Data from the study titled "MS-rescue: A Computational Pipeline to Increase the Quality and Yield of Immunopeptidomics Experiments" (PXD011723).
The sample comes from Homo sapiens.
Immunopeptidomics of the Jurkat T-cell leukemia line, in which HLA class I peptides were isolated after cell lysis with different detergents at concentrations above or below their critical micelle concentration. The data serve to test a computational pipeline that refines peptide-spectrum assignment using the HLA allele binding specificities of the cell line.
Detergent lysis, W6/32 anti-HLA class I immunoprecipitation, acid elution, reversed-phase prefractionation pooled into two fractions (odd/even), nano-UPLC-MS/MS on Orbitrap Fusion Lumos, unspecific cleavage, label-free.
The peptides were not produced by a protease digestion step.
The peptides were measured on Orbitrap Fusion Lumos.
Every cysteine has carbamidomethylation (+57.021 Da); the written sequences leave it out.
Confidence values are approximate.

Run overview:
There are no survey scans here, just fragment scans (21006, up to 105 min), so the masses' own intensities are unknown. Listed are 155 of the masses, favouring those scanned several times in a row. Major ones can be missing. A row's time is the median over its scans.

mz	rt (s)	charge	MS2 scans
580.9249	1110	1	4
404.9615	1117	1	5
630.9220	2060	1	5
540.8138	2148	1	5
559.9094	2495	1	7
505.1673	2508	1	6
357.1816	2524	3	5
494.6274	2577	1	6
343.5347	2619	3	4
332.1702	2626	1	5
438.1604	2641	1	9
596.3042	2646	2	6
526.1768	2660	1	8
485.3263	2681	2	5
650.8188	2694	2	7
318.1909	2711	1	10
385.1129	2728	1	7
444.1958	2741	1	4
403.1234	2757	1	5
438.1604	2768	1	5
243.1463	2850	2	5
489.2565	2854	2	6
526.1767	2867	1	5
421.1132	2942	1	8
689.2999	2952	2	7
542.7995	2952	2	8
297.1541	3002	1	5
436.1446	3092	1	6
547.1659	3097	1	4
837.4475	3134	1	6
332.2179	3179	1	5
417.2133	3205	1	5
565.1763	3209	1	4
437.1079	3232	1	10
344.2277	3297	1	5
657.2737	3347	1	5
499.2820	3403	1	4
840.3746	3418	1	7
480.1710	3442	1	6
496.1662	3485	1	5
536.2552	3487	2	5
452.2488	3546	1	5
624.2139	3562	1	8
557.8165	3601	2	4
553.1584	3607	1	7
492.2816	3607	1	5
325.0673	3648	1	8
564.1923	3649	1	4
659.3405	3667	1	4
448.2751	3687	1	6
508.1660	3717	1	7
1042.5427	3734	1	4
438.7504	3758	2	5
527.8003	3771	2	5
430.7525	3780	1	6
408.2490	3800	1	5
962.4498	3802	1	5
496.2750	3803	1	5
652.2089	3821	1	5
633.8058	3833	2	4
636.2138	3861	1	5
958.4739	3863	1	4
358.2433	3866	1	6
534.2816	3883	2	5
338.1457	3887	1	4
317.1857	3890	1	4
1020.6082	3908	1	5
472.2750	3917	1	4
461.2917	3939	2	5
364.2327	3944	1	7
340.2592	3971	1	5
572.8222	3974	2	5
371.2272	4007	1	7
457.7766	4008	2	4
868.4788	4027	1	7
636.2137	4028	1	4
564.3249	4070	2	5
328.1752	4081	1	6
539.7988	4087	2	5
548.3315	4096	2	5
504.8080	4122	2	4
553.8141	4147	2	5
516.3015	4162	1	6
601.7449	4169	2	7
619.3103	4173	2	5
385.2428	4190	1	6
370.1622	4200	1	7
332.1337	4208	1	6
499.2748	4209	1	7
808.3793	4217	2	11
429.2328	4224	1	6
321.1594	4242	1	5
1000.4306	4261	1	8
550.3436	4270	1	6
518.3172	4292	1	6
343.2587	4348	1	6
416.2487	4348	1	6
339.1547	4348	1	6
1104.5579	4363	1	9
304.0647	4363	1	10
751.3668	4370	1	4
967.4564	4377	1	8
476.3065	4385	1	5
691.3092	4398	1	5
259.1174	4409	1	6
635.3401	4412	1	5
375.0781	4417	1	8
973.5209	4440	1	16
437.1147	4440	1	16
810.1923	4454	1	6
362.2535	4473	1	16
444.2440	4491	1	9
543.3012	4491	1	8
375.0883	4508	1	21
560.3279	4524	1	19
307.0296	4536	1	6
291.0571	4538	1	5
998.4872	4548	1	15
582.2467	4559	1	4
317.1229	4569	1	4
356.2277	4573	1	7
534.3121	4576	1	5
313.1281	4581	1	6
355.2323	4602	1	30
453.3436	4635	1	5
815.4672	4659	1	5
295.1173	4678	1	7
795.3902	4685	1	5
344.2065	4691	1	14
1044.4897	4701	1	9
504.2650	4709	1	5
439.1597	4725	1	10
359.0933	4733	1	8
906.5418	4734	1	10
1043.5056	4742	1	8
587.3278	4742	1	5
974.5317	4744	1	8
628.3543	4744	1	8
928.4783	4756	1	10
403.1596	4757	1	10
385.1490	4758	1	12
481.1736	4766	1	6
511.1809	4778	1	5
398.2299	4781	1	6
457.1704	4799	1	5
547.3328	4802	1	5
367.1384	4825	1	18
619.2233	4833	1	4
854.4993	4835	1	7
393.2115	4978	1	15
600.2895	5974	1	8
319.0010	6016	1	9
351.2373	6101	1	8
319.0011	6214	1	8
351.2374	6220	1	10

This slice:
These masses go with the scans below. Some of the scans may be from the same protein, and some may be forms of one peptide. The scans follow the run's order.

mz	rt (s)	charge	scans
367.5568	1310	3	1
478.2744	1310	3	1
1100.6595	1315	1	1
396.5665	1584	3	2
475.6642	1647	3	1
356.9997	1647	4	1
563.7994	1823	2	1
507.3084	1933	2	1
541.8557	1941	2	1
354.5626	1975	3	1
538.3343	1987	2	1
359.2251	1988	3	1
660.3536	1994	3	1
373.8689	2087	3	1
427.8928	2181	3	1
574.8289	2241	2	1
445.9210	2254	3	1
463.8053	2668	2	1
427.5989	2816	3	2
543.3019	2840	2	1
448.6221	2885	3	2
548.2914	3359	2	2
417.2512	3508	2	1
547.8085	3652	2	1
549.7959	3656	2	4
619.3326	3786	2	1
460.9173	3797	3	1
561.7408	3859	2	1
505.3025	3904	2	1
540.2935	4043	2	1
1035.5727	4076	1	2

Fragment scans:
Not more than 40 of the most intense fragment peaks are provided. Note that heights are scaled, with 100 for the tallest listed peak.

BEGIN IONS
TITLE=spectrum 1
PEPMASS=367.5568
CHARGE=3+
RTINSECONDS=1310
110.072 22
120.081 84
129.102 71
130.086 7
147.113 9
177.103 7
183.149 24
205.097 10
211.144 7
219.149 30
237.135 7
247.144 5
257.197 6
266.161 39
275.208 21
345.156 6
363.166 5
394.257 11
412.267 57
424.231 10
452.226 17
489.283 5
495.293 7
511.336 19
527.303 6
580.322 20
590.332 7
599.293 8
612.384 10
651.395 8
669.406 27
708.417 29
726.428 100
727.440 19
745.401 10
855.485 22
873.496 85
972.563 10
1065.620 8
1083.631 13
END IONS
Peaks accounted for:
147.113,y1 +K
275.208,y2 +K
412.267,y3 +H
511.336,y4 +V
612.384,y5 +T
669.406,y6 +G
726.428,y7 +G
873.496,y8 +F
972.563,y9 +V
489.283,b5
590.332,b6 +T
129.102,y1-H2O
130.086,y1-NH3
257.197,y2-H2O
394.257,y3-H2O
651.395,y6-H2O
708.417,y7-H2O
855.485,y8-H2O
211.144,b2-NH3
177.103,int FG-CO
205.097,int FG
219.149,int VF-CO
237.135,int VH
247.144,int VF
266.161,int HK
363.166,int FGGT
110.072,immonium H
120.081,immonium F
Possible identities:
- KVFGGTVHKK: confident
From: GMP synthase [glutamine-hydrolyzing] (GMPS, P49915)

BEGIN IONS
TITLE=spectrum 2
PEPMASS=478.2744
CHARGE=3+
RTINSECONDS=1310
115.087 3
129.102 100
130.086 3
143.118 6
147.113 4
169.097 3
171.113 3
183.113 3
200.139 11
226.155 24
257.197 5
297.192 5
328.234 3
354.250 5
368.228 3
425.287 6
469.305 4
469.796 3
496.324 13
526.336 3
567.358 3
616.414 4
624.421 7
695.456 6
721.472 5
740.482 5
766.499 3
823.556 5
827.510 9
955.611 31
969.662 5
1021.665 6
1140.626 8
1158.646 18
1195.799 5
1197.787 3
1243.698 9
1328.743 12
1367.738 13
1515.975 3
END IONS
Peaks accounted for: no assignments
Possible identities: no confident match

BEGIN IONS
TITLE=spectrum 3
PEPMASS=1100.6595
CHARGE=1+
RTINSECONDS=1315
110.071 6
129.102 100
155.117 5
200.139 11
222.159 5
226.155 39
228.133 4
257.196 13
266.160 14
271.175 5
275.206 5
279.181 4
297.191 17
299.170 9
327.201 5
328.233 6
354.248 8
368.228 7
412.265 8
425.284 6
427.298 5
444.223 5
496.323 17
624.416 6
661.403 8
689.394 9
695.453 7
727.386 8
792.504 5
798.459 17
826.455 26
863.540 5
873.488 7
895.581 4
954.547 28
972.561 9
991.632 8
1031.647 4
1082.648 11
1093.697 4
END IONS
Same neutral mass as scan 1, in a different charge state and at about the same time. The peaks in common include that scan's y2, y3, y8 and y9.
Peaks accounted for:
275.206,y2 +KK
412.265,y3 +H
873.488,y8
972.561,y9 +V
689.394,b7
826.455,b8 +H
954.547,b9 +K
129.102,y1-H2O
257.196,y2-H2O
661.403,a7
798.459,a8
1082.648,prec-H2O
110.071,immonium H
Possible identities:
- KVFGGTVHKK: confident
From: GMP synthase [glutamine-hydrolyzing] (GMPS, P49915)

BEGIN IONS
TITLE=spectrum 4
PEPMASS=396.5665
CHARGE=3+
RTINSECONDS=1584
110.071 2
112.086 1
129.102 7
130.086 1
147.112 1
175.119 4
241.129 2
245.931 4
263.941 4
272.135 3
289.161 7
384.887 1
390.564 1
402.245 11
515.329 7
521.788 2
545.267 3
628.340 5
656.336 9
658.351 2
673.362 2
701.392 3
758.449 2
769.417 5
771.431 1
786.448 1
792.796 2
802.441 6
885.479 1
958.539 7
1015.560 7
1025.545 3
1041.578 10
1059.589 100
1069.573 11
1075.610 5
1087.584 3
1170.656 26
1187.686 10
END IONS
Peaks accounted for:
175.119,y1 +R
289.161,y2 +N
402.245,y3 +I
515.329,y4 +L
701.392,y6 +GE
802.441,y7 +T
958.539,y8 +R
1059.589,y9 +T
673.362,b6
786.448,b7 +L
272.135,y2-NH3
1041.578,y9-H2O
521.788,y9-NH3++
656.336,b6-NH3
769.417,b7-NH3
758.449,a7
390.564,prec-H2O+++
1187.686,prec
112.086,immonium R-NH3
Possible identities:
- KTRTGELINR: confident
From: ATP-binding cassette sub-family B member 10, mitochondrial (ABCB10, Q9NRK6)

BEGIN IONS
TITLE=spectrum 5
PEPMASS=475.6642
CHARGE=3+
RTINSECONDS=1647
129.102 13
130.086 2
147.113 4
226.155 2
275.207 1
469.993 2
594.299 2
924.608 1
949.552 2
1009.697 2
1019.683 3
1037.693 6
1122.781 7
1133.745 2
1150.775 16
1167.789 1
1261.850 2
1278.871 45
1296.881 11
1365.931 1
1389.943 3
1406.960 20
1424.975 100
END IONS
Peaks accounted for:
147.113,y1 +K
275.207,y2 +K
924.608,b7
1037.693,b8 +L
1150.775,b9 +I
1278.871,b10 +K
129.102,y1-H2O
130.086,y1-NH3
1019.683,b8-H2O
1133.745,b9-NH3
1261.850,b10-NH3
1009.697,a8
1122.781,a9
469.993,prec-NH3+++
1424.975,prec
Possible identities:
- RIRKLEKLIKK: probable
From: Vacuolar protein sorting-associated protein 53 homolog (VPS53, Q5VIR6)

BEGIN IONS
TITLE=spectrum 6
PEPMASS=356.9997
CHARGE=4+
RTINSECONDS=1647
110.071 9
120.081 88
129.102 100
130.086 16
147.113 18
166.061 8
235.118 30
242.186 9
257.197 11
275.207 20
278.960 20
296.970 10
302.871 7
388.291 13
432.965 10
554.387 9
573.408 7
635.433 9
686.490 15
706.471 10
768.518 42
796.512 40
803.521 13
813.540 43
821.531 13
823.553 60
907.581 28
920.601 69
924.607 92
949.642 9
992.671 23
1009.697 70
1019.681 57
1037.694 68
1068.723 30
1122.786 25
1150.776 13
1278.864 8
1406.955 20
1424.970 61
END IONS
Same neutral mass as scan 5, at another charge and at about the same time. Shared peaks include that scan's b7, b8, b9, b10, y1 and y2.
Peaks accounted for:
147.113,y1 +K
275.207,y2 +K
388.291,y3 +I
554.387,b4
796.512,b6 +LE
924.607,b7 +K
1037.694,b8 +L
1150.776,b9 +I
1278.864,b10 +K
129.102,y1-H2O
130.086,y1-NH3
257.197,y2-H2O
907.581,b7-NH3
1019.681,b8-H2O
768.518,a6
1009.697,a8
1122.786,a9
1424.970,prec
Possible identities:
- RIRKLEKLIKK: confident
From: Vacuolar protein sorting-associated protein 53 homolog (VPS53, Q5VIR6)

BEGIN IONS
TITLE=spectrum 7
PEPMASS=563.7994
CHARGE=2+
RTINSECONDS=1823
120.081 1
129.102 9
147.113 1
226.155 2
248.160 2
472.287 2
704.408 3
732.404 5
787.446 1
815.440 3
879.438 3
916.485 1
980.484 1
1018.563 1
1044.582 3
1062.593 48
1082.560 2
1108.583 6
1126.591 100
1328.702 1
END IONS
Peaks accounted for:
147.113,y1 +K
248.160,y2 +T
472.287,b4
732.404,b6 +PY
879.438,b7 +M(ox)
980.484,b8 +T
129.102,y1-H2O
815.440,b7-CH4SO
916.485,b8-CH4SO
704.408,a6
1126.591,prec
Possible identities:
- RITTPYM(ox)TK: probable
From: DNA-directed RNA polymerases I, II, and III subunit RPABC2 (POLR2F, P61218)

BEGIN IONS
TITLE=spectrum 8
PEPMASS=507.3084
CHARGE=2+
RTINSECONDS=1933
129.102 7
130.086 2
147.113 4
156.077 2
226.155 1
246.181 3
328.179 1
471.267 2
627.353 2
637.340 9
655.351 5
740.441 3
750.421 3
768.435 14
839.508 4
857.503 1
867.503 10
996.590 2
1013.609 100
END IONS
Peaks accounted for:
147.113,y1 +K
246.181,y2 +V
857.503,y8
471.267,b4
655.351,b6 +PS
328.179,b6++
768.435,b7 +L
867.503,b8 +V
129.102,y1-H2O
130.086,y1-NH3
637.340,b6-H2O
750.421,b7-H2O
627.353,a6
740.441,a7
839.508,a8
1013.609,prec
Possible identities:
- RLSNPSLVK: confident
From: Bromodomain adjacent to zinc finger domain protein 1A (BAZ1A, Q9NRL2)

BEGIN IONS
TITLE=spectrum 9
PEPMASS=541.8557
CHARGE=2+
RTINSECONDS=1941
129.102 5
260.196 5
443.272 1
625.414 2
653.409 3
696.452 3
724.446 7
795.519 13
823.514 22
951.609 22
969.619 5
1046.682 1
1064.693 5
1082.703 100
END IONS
Peaks accounted for:
260.196,y2 +KL
443.272,b4
653.409,b6 +PI
724.446,b7 +A
823.514,b8 +V
951.609,b9 +K
625.414,a6
696.452,a7
795.519,a8
1082.703,prec
Possible identities:
- RTGKPIAVKL: confident
From: Cold shock domain-containing protein E1 (CSDE1, O75534)

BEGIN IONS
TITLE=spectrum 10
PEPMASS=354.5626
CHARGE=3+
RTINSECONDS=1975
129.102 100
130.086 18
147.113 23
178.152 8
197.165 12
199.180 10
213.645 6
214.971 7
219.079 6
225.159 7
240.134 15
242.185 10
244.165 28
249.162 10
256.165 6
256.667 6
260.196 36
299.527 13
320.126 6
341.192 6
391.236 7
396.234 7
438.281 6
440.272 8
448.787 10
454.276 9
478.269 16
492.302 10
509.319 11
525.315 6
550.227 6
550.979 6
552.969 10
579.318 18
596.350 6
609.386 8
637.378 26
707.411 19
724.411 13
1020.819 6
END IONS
Peaks accounted for:
147.113,y1 +K
260.196,y2 +L
391.236,y3 +M
478.269,y4 +S
579.318,y5 +T
707.411,y6 +K
242.185,b2 +KL
129.102,y1-H2O
130.086,y1-NH3
225.159,b2-NH3
320.126,int TSM
Possible identities:
- KLLKTSMLK: confident
From: Dynamin-like GTPase OPA1, mitochondrial (OPA1, O60313)

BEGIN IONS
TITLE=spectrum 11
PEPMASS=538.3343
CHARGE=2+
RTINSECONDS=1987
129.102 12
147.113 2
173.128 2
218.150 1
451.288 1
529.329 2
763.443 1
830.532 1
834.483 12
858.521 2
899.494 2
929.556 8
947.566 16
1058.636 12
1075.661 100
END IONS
Peaks accounted for:
147.113,y1 +K
218.150,y2 +A
763.443,y6
834.483,y7 +A
947.566,y8 +L
858.521,b7
929.556,b8 +A
129.102,y1-H2O
529.329,prec-H2O++
1075.661,prec
Possible identities:
- KLAERFLAK: confident
From: SLIT-ROBO Rho GTPase-activating protein 2 (SRGAP2, O75044) (or a close relative)

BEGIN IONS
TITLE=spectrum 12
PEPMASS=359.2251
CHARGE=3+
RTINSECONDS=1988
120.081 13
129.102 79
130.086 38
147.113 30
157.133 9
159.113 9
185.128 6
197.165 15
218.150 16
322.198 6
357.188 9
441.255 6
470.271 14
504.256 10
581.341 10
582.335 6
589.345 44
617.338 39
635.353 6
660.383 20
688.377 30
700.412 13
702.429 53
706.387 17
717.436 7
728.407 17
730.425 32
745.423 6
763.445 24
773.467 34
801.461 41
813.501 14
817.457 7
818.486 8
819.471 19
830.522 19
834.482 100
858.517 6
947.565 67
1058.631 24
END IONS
Same neutral mass as scan 11, in a different charge state and at about the same time. The peaks in common include that scan's b7, y1, y2, y6, y7 and y8.
Peaks accounted for:
147.113,y1 +K
218.150,y2 +A
763.445,y6
834.482,y7 +A
947.565,y8 +L
858.517,b7
129.102,y1-H2O
130.086,y1-NH3
817.457,y7-NH3
581.341,b5-NH3
728.407,b6-NH3
830.522,a7
357.188,int AER
470.271,int LAER
504.256,int AERF
120.081,immonium F
Possible identities:
- KLAERFLAK: confident
From: SLIT-ROBO Rho GTPase-activating protein 2 (SRGAP2, O75044) (or a close relative)

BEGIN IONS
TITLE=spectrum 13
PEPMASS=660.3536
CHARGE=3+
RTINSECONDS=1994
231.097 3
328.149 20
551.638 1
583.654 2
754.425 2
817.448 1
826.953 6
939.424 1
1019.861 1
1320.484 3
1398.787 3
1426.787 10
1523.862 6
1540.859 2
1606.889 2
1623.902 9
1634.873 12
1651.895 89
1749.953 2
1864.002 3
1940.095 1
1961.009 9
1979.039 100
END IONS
Peaks accounted for: no assignments
Possible identities: no confident match

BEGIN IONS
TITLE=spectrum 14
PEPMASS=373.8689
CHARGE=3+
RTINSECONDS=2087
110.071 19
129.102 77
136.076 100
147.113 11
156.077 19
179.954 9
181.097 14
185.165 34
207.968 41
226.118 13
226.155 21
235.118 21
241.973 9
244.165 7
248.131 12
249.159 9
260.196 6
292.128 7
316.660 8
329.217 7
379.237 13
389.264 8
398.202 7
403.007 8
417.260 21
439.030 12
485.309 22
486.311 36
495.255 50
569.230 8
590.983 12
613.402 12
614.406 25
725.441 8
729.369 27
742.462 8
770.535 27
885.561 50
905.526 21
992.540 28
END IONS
Peaks accounted for:
156.077,y1 +H
398.202,y3 +LE
495.255,y4 +P
248.131,y4++
316.660,y5++ +H
729.369,y6 +P
110.071,immonium H
136.076,immonium Y
Possible identities:
- YKVPHPLEH: confident
From: DNA-directed RNA polymerase II subunit RPB11-b2 (POLR2J3, Q9H1A7) (or a close relative)

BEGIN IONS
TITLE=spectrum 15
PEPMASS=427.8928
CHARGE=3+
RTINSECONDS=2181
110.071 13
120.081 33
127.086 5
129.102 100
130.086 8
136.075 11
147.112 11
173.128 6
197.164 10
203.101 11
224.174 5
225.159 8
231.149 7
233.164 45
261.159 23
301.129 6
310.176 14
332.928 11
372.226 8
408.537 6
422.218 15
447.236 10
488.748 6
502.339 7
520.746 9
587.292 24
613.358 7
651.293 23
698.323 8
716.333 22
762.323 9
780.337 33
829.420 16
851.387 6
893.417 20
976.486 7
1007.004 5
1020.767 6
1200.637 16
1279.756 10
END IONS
Peaks accounted for:
147.112,y1 +K
310.176,y2 +Y
447.236,y3 +H
651.293,y5 +GM(ox)
780.337,y6 +E
893.417,y7 +L
520.746,y8++ +F
502.339,b4
129.102,y1-H2O
130.086,y1-NH3
587.292,y5-CH4SO
716.333,y6-CH4SO
762.323,y6-H2O
829.420,y7-CH4SO
976.486,y8-CH4SO
488.748,y8-CH4SO++
224.174,b2-H2O
225.159,b2-NH3
372.226,b3-NH3
422.218,prec-NH3+++
110.071,immonium H
120.081,immonium F
136.075,immonium Y
Possible identities:
- KLFLEGM(ox)HYK: confident
From: Rab5 GDP/GTP exchange factor (RABGEF1, Q9UJ41)

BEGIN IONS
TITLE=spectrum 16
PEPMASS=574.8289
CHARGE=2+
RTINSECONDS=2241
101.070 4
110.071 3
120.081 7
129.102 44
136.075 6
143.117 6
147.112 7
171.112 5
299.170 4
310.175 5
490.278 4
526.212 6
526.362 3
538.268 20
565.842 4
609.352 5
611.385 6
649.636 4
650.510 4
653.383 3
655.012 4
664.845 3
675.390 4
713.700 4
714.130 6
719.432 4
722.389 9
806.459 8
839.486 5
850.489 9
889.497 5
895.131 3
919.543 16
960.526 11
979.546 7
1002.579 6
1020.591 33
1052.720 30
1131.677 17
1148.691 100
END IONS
Peaks accounted for:
147.112,y1 +K
310.175,y2 +Y
538.268,y4 +PM
722.389,y6 +AI
850.489,y7 +K
171.112,b2 +AV
299.170,b3 +Q
611.385,b6 +KAI
839.486,b8 +PM
129.102,y1-H2O
143.117,a2
101.070,immonium Q
136.075,immonium Y
Possible identities:
- AVQKAIPMYK: confident
From: V-type proton ATPase subunit E 1 (ATP6V1E1, P36543)

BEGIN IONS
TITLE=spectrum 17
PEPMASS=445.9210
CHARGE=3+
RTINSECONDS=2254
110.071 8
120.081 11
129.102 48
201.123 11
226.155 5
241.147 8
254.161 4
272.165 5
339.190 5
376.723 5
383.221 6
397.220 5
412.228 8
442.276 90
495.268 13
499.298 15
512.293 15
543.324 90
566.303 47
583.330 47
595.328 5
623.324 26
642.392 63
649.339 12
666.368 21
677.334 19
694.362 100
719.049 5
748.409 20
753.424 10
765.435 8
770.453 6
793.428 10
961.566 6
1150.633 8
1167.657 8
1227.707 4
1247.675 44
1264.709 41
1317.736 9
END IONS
Peaks accounted for:
442.276,y4
543.324,y5 +T
272.165,y5++
642.392,y6 +V
770.453,y7 +Q
1167.657,y11
1264.709,y12 +P
412.228,b4
566.303,b6 +PG
694.362,b7 +Q
793.428,b8 +V
397.220,b8++
753.424,y7-NH3
376.723,y7-H2O++
1150.633,y11-NH3
1247.675,y12-NH3
677.334,b7-NH3
666.368,a7
765.435,a8
201.123,int VT
254.161,int PR
495.268,int PRSPG
623.324,int PRSPGQ
Possible identities:
- APRSPGQVTPRGL: confident
From: Uncharacterized protein LINC03040 (LINC03040, Q8N319)

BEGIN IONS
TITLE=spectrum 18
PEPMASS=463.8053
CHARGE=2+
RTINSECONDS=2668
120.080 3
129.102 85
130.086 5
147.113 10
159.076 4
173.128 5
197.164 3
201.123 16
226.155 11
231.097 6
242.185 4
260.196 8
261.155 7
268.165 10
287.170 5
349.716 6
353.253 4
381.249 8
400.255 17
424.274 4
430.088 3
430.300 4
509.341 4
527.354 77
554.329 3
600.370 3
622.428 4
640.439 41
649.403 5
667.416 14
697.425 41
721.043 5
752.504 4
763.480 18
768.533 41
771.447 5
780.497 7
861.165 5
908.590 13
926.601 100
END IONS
Peaks accounted for:
147.113,y1 +K
260.196,y2 +L
430.300,y4 +GL
527.354,y5 +P
640.439,y6 +L
768.533,y7 +K
159.076,b2 +GT
287.170,b3 +K
400.255,b4 +L
554.329,b6 +PG
667.416,b7 +L
780.497,b8 +L
129.102,y1-H2O
130.086,y1-NH3
242.185,y2-H2O
649.403,b7-H2O
752.504,a8
926.601,prec
268.165,int LPG
381.249,int LPGL
Possible identities:
- GTKLPGLLK: confident
From: ATP-binding cassette sub-family F member 3 (ABCF3, Q9NUQ8)

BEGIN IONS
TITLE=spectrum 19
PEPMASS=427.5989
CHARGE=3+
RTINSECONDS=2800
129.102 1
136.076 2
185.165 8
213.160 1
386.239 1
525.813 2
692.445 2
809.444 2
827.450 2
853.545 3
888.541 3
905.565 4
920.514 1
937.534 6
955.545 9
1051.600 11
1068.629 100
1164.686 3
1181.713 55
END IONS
Peaks accounted for:
692.445,y5
905.565,y7 +GR
1068.629,y8 +Y
1181.713,y9 +I
213.160,b2 +VI
888.541,y7-NH3
1051.600,y8-NH3
1164.686,y9-NH3
185.165,a2
136.076,immonium Y
Possible identities:
- VIYGRYLRKL: probable
From: ATP-binding cassette sub-family B member 10, mitochondrial (ABCB10, Q9NRK6)

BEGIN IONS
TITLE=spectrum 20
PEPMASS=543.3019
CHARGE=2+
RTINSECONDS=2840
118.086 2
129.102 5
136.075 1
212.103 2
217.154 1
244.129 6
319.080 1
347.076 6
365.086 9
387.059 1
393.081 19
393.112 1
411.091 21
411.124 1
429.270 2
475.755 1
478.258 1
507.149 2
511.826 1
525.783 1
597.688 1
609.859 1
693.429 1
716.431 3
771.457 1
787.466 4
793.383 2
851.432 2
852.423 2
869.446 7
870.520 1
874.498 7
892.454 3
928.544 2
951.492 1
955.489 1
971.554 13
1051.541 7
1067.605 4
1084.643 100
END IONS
Peaks accounted for:
118.086,y1 +V
217.154,y2 +V
716.431,y6
787.466,y7 +A
874.498,y8 +S
971.554,y9 +P
212.103,b2 +NP
869.446,b8
851.432,b8-H2O
852.423,b8-NH3
951.492,b9-NH3
475.755,b9-H2O++
Possible identities:
- NPSALRETVV: confident
From: Transitional endoplasmic reticulum ATPase (VCP, P55072)

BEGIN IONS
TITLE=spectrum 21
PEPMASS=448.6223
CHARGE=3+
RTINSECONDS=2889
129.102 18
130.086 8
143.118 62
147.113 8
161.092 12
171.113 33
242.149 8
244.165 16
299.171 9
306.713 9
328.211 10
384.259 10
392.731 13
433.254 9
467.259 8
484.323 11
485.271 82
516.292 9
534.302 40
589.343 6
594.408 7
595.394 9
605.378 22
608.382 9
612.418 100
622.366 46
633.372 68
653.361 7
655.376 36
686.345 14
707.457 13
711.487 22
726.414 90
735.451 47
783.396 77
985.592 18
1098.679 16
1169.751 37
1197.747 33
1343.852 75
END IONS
Peaks accounted for:
147.113,y1 +K
612.418,y5
306.713,y5++
711.487,y6 +V
433.254,b3 +RLY
534.302,b4 +T
633.372,b5 +V
985.592,b8 +VPR
1098.679,b9 +L
1197.747,b10 +V
129.102,y1-H2O
130.086,y1-NH3
595.394,y5-NH3
516.292,b4-H2O
605.378,a5
1169.751,a10
1343.852,prec
Possible identities:
- RLYTVVPRLVK: confident
From: Isoleucine--tRNA ligase, cytoplasmic (IARS1, P41252)

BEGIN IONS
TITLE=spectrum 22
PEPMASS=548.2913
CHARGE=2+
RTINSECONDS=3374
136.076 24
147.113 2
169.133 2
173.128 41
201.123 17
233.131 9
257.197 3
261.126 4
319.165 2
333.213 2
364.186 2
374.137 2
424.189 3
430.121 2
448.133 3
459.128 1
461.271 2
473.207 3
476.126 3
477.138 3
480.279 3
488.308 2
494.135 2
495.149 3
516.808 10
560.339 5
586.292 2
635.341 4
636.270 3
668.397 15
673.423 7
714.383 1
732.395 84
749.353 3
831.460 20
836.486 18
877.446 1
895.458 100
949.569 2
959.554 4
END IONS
Peaks accounted for:
147.113,y1 +K
488.308,y4 +EVL
635.341,y5 +M(ox)
732.395,y6 +P
895.458,y7 +Y
201.123,b2 +SI
364.186,b3 +Y
668.397,y6-CH4SO
714.383,y6-H2O
831.460,y7-CH4SO
877.446,y7-H2O
173.128,a2
374.137,int PM(ox)E
473.207,int PM(ox)EV
586.292,int PM(ox)EVL
136.076,immonium Y
Possible identities:
- SIYPM(ox)EVLK: confident
From: Mitochondrial adenyl nucleotide antiporter SLC25A25 (SLC25A25, Q6KCM7)

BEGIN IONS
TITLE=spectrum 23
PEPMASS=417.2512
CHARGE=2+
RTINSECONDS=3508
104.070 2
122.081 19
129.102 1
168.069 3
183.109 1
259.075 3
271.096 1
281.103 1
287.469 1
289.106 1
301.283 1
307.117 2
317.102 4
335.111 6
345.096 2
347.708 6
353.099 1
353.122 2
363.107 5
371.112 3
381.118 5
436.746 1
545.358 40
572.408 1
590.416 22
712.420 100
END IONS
Peaks accounted for: no assignments
Possible identities: no reliable match

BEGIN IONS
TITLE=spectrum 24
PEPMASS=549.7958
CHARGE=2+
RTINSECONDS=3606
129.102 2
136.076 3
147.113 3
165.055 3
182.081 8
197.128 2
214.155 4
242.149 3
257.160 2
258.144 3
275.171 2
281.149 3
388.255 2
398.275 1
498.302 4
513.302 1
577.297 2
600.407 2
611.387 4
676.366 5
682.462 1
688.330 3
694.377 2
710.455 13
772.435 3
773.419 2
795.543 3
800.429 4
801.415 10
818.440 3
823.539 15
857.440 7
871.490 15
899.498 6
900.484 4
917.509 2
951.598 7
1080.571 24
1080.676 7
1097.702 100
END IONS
Peaks accounted for:
182.081,y1 +Y
281.149,y2 +V
694.377,y6
857.440,y7 +Y
242.149,b2 +QL
818.440,b7
917.509,b8 +V
676.366,y6-H2O
688.330,b6-NH3
800.429,b7-H2O
801.415,b7-NH3
899.498,b8-H2O
900.484,b8-NH3
214.155,a2
398.275,int KGLV
136.076,immonium Y
Possible identities:
- QLYDKGLVY: confident
From: Isoleucine--tRNA ligase, cytoplasmic (IARS1, P41252)

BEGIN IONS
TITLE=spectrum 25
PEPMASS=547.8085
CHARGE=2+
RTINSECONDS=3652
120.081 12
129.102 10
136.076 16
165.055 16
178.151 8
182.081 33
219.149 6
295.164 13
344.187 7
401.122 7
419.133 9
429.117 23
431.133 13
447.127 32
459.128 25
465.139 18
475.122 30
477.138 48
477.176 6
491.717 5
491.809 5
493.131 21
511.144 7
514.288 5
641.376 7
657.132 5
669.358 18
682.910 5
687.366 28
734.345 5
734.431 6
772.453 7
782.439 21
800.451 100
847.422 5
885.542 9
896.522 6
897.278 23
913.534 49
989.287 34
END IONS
Peaks accounted for:
182.081,y1 +Y
295.164,y2 +I
687.366,b6
344.187,b6++
800.451,b7 +L
913.534,b8 +I
669.358,b6-H2O
782.439,b7-H2O
772.453,a7
885.542,a8
136.076,immonium Y
Possible identities:
- KLTDQTLIY: probable
From: Lysine-specific demethylase 2A (KDM2A, Q9Y2K7)

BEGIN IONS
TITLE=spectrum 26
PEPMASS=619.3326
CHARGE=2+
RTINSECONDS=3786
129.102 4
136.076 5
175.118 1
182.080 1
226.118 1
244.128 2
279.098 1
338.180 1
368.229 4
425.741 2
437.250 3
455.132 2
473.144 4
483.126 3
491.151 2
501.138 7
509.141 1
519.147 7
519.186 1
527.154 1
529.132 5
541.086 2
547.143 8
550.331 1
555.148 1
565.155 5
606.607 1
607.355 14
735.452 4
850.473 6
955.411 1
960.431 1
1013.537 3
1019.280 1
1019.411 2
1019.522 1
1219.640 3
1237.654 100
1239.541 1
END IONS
Peaks accounted for:
175.118,y1 +R
338.180,y2 +Y
437.250,y3 +V
550.331,y4 +L
607.355,y5 +G
735.452,y6 +K
368.229,y6++
850.473,y7 +D
425.741,y7++
1013.537,y8 +Y
1237.654,prec
136.076,immonium Y
Possible identities:
- (pyro)-QLYDKGLVYR: confident
From: Isoleucine--tRNA ligase, cytoplasmic (IARS1, P41252)

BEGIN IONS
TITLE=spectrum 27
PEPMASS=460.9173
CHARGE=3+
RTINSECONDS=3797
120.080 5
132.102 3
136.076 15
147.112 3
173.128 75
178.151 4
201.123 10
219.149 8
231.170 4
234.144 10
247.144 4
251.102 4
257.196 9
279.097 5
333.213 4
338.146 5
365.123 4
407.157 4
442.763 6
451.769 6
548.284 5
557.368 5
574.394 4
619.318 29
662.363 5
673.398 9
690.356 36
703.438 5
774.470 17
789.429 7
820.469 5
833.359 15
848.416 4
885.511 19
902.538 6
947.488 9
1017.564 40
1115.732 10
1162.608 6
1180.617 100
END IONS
Peaks accounted for:
147.112,y1 +K
234.144,y2 +S
333.213,y3 +V
574.394,y5 +KL
703.438,y6 +E
774.470,y7 +A
902.538,y8 +Q
451.769,y8++
1017.564,y9 +D
1180.617,y10 +Y
201.123,b2 +SL
557.368,y5-NH3
885.511,y8-NH3
442.763,y8-H2O++
1162.608,y10-H2O
173.128,a2
251.102,int YD-CO
279.097,int YD
407.157,int YDQ
136.076,immonium Y
Possible identities:
- SLYDQAEKLVSK: confident
From: 26S proteasome non-ATPase regulatory subunit 3 (PSMD3, O43242)

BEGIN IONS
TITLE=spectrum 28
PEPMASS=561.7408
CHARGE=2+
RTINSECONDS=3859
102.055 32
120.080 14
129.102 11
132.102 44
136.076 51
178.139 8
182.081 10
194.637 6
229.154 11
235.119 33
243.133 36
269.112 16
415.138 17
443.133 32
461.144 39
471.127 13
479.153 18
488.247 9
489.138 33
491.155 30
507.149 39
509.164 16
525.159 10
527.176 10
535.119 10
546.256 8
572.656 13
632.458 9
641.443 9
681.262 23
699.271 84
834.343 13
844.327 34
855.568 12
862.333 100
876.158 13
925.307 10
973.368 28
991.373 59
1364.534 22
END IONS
Peaks accounted for:
132.102,y1 +L
235.119,b2 +HP
699.271,b6
862.333,b7 +Y
991.373,b8 +E
243.133,y2-H2O
681.262,b6-H2O
844.327,b7-H2O
973.368,b8-H2O
834.343,a7
102.055,immonium E
120.080,immonium F
136.076,immonium Y
Possible identities:
- HPSFDDYEL: probable
From: UPF0669 protein C6orf120 (C6orf120, Q7Z4R8)

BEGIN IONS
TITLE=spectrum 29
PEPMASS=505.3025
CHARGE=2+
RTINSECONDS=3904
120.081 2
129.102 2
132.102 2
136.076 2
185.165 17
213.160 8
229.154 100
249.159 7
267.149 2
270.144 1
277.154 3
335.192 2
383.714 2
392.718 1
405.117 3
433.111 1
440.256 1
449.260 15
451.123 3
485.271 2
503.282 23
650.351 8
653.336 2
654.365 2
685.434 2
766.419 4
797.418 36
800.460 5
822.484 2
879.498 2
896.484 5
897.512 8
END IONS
Peaks accounted for: no assignments
Possible identities: unassigned

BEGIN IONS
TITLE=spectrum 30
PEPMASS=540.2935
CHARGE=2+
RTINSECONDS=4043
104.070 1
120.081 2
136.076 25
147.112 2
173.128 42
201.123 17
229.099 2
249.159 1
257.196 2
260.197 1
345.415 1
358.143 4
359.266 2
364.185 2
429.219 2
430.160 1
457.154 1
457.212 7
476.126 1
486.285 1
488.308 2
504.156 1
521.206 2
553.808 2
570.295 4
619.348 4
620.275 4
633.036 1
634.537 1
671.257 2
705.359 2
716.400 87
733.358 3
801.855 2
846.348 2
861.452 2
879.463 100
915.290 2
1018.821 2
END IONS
Relative to scan 22, the neutral mass is about 16.00 Da lighter. The peaks in common include scan 22's b2, b3, y1 and y4. Moved by the same mass: that scan's y5 to 619.348, y6 to 716.400, y7 to 879.463.
Peaks accounted for:
147.112,y1 +K
260.197,y2 +L
359.266,y3 +V
488.308,y4 +E
619.348,y5 +M
716.400,y6 +P
879.463,y7 +Y
201.123,b2 +SI
364.185,b3 +Y
861.452,y7-H2O
173.128,a2
229.099,int PM
358.143,int PME
457.212,int PMEV
521.206,int YPME
570.295,int PMEVL
136.076,immonium Y
Possible identities:
- SIYPMEVLK: confident
From: Mitochondrial adenyl nucleotide antiporter SLC25A25 (SLC25A25, Q6KCM7)

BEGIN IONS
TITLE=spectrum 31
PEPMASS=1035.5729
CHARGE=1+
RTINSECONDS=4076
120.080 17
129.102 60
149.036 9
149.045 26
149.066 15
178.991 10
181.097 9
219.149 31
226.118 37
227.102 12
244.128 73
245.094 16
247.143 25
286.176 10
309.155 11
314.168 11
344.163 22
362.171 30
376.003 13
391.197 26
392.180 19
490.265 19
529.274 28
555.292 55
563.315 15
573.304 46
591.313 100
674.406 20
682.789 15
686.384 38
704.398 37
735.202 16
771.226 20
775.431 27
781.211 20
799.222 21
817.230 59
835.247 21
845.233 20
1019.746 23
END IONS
Peaks accounted for:
674.406,y6
247.143,b2 +VF
362.171,b3 +D
490.265,b4 +K
591.313,b5 +T
704.398,b6 +L
775.431,b7 +A
314.168,y3-H2O
573.304,b5-H2O
686.384,b6-H2O
219.149,a2
563.315,a5
286.176,int TLA
391.197,int FDK
120.080,immonium F
Possible identities:
- VFDKTLAEL: confident
From: Activating transcription factor 7-interacting protein 1 (ATF7IP, Q6VMQ6)

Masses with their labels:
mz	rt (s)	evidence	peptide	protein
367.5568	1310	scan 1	KVFGGTVHKK	GMPS
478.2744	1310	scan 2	unlabelled	-
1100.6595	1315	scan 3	KVFGGTVHKK	GMPS
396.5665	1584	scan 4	KTRTGELINR	ABCB10
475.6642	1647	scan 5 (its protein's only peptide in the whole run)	RIRKLEKLIKK	VPS53 (rests on one peptide)
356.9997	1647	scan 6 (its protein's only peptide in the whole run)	RIRKLEKLIKK	VPS53 (rests on one peptide)
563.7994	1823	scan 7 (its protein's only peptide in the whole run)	RITTPYM(ox)TK	POLR2F (rests on one peptide)
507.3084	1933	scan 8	RLSNPSLVK	BAZ1A
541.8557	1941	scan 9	RTGKPIAVKL	CSDE1
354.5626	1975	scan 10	KLLKTSMLK	OPA1
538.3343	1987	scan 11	KLAERFLAK	SRGAP2 (or a close relative)
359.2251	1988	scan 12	KLAERFLAK	SRGAP2 (or a close relative)
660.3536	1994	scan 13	unlabelled	-
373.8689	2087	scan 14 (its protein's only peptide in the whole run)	YKVPHPLEH	POLR2J3 (or a close relative) (rests on one peptide)
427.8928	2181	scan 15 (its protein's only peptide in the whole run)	KLFLEGM(ox)HYK	RABGEF1 (rests on one peptide)
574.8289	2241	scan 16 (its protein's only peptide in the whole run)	AVQKAIPMYK	ATP6V1E1 (rests on one peptide)
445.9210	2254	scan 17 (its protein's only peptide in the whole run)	APRSPGQVTPRGL	LINC03040 (rests on one peptide)
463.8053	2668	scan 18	GTKLPGLLK	ABCF3
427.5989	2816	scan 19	VIYGRYLRKL	ABCB10
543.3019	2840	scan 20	NPSALRETVV	VCP
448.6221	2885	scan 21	RLYTVVPRLVK	IARS1
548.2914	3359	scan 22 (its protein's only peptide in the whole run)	SIYPM(ox)EVLK	SLC25A25 (rests on one peptide)
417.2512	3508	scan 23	unlabelled	-
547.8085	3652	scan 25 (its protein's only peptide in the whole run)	KLTDQTLIY	KDM2A (rests on one peptide)
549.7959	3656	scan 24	QLYDKGLVY	IARS1
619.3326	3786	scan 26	(pyro)-QLYDKGLVYR	IARS1
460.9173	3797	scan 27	SLYDQAEKLVSK	PSMD3
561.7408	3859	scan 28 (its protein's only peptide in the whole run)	HPSFDDYEL	C6orf120 (rests on one peptide)
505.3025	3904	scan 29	unlabelled	-
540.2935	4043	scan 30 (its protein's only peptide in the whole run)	SIYPMEVLK	SLC25A25 (rests on one peptide)
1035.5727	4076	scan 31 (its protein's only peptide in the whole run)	VFDKTLAEL	ATF7IP (rests on one peptide)

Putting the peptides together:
- Scans 4 and 19: 2 peptides of ATP-binding cassette sub-family B member 10, mitochondrial (ABCB10, Q9NRK6). These scans cover residues 265-274 and 330-339 of its 738 residues.
- Scans 21, 24 and 26: 3 peptides of Isoleucine--tRNA ligase, cytoplasmic (IARS1, P41252). These scans cover residues 165-174 and 715-725 of its 1262 residues.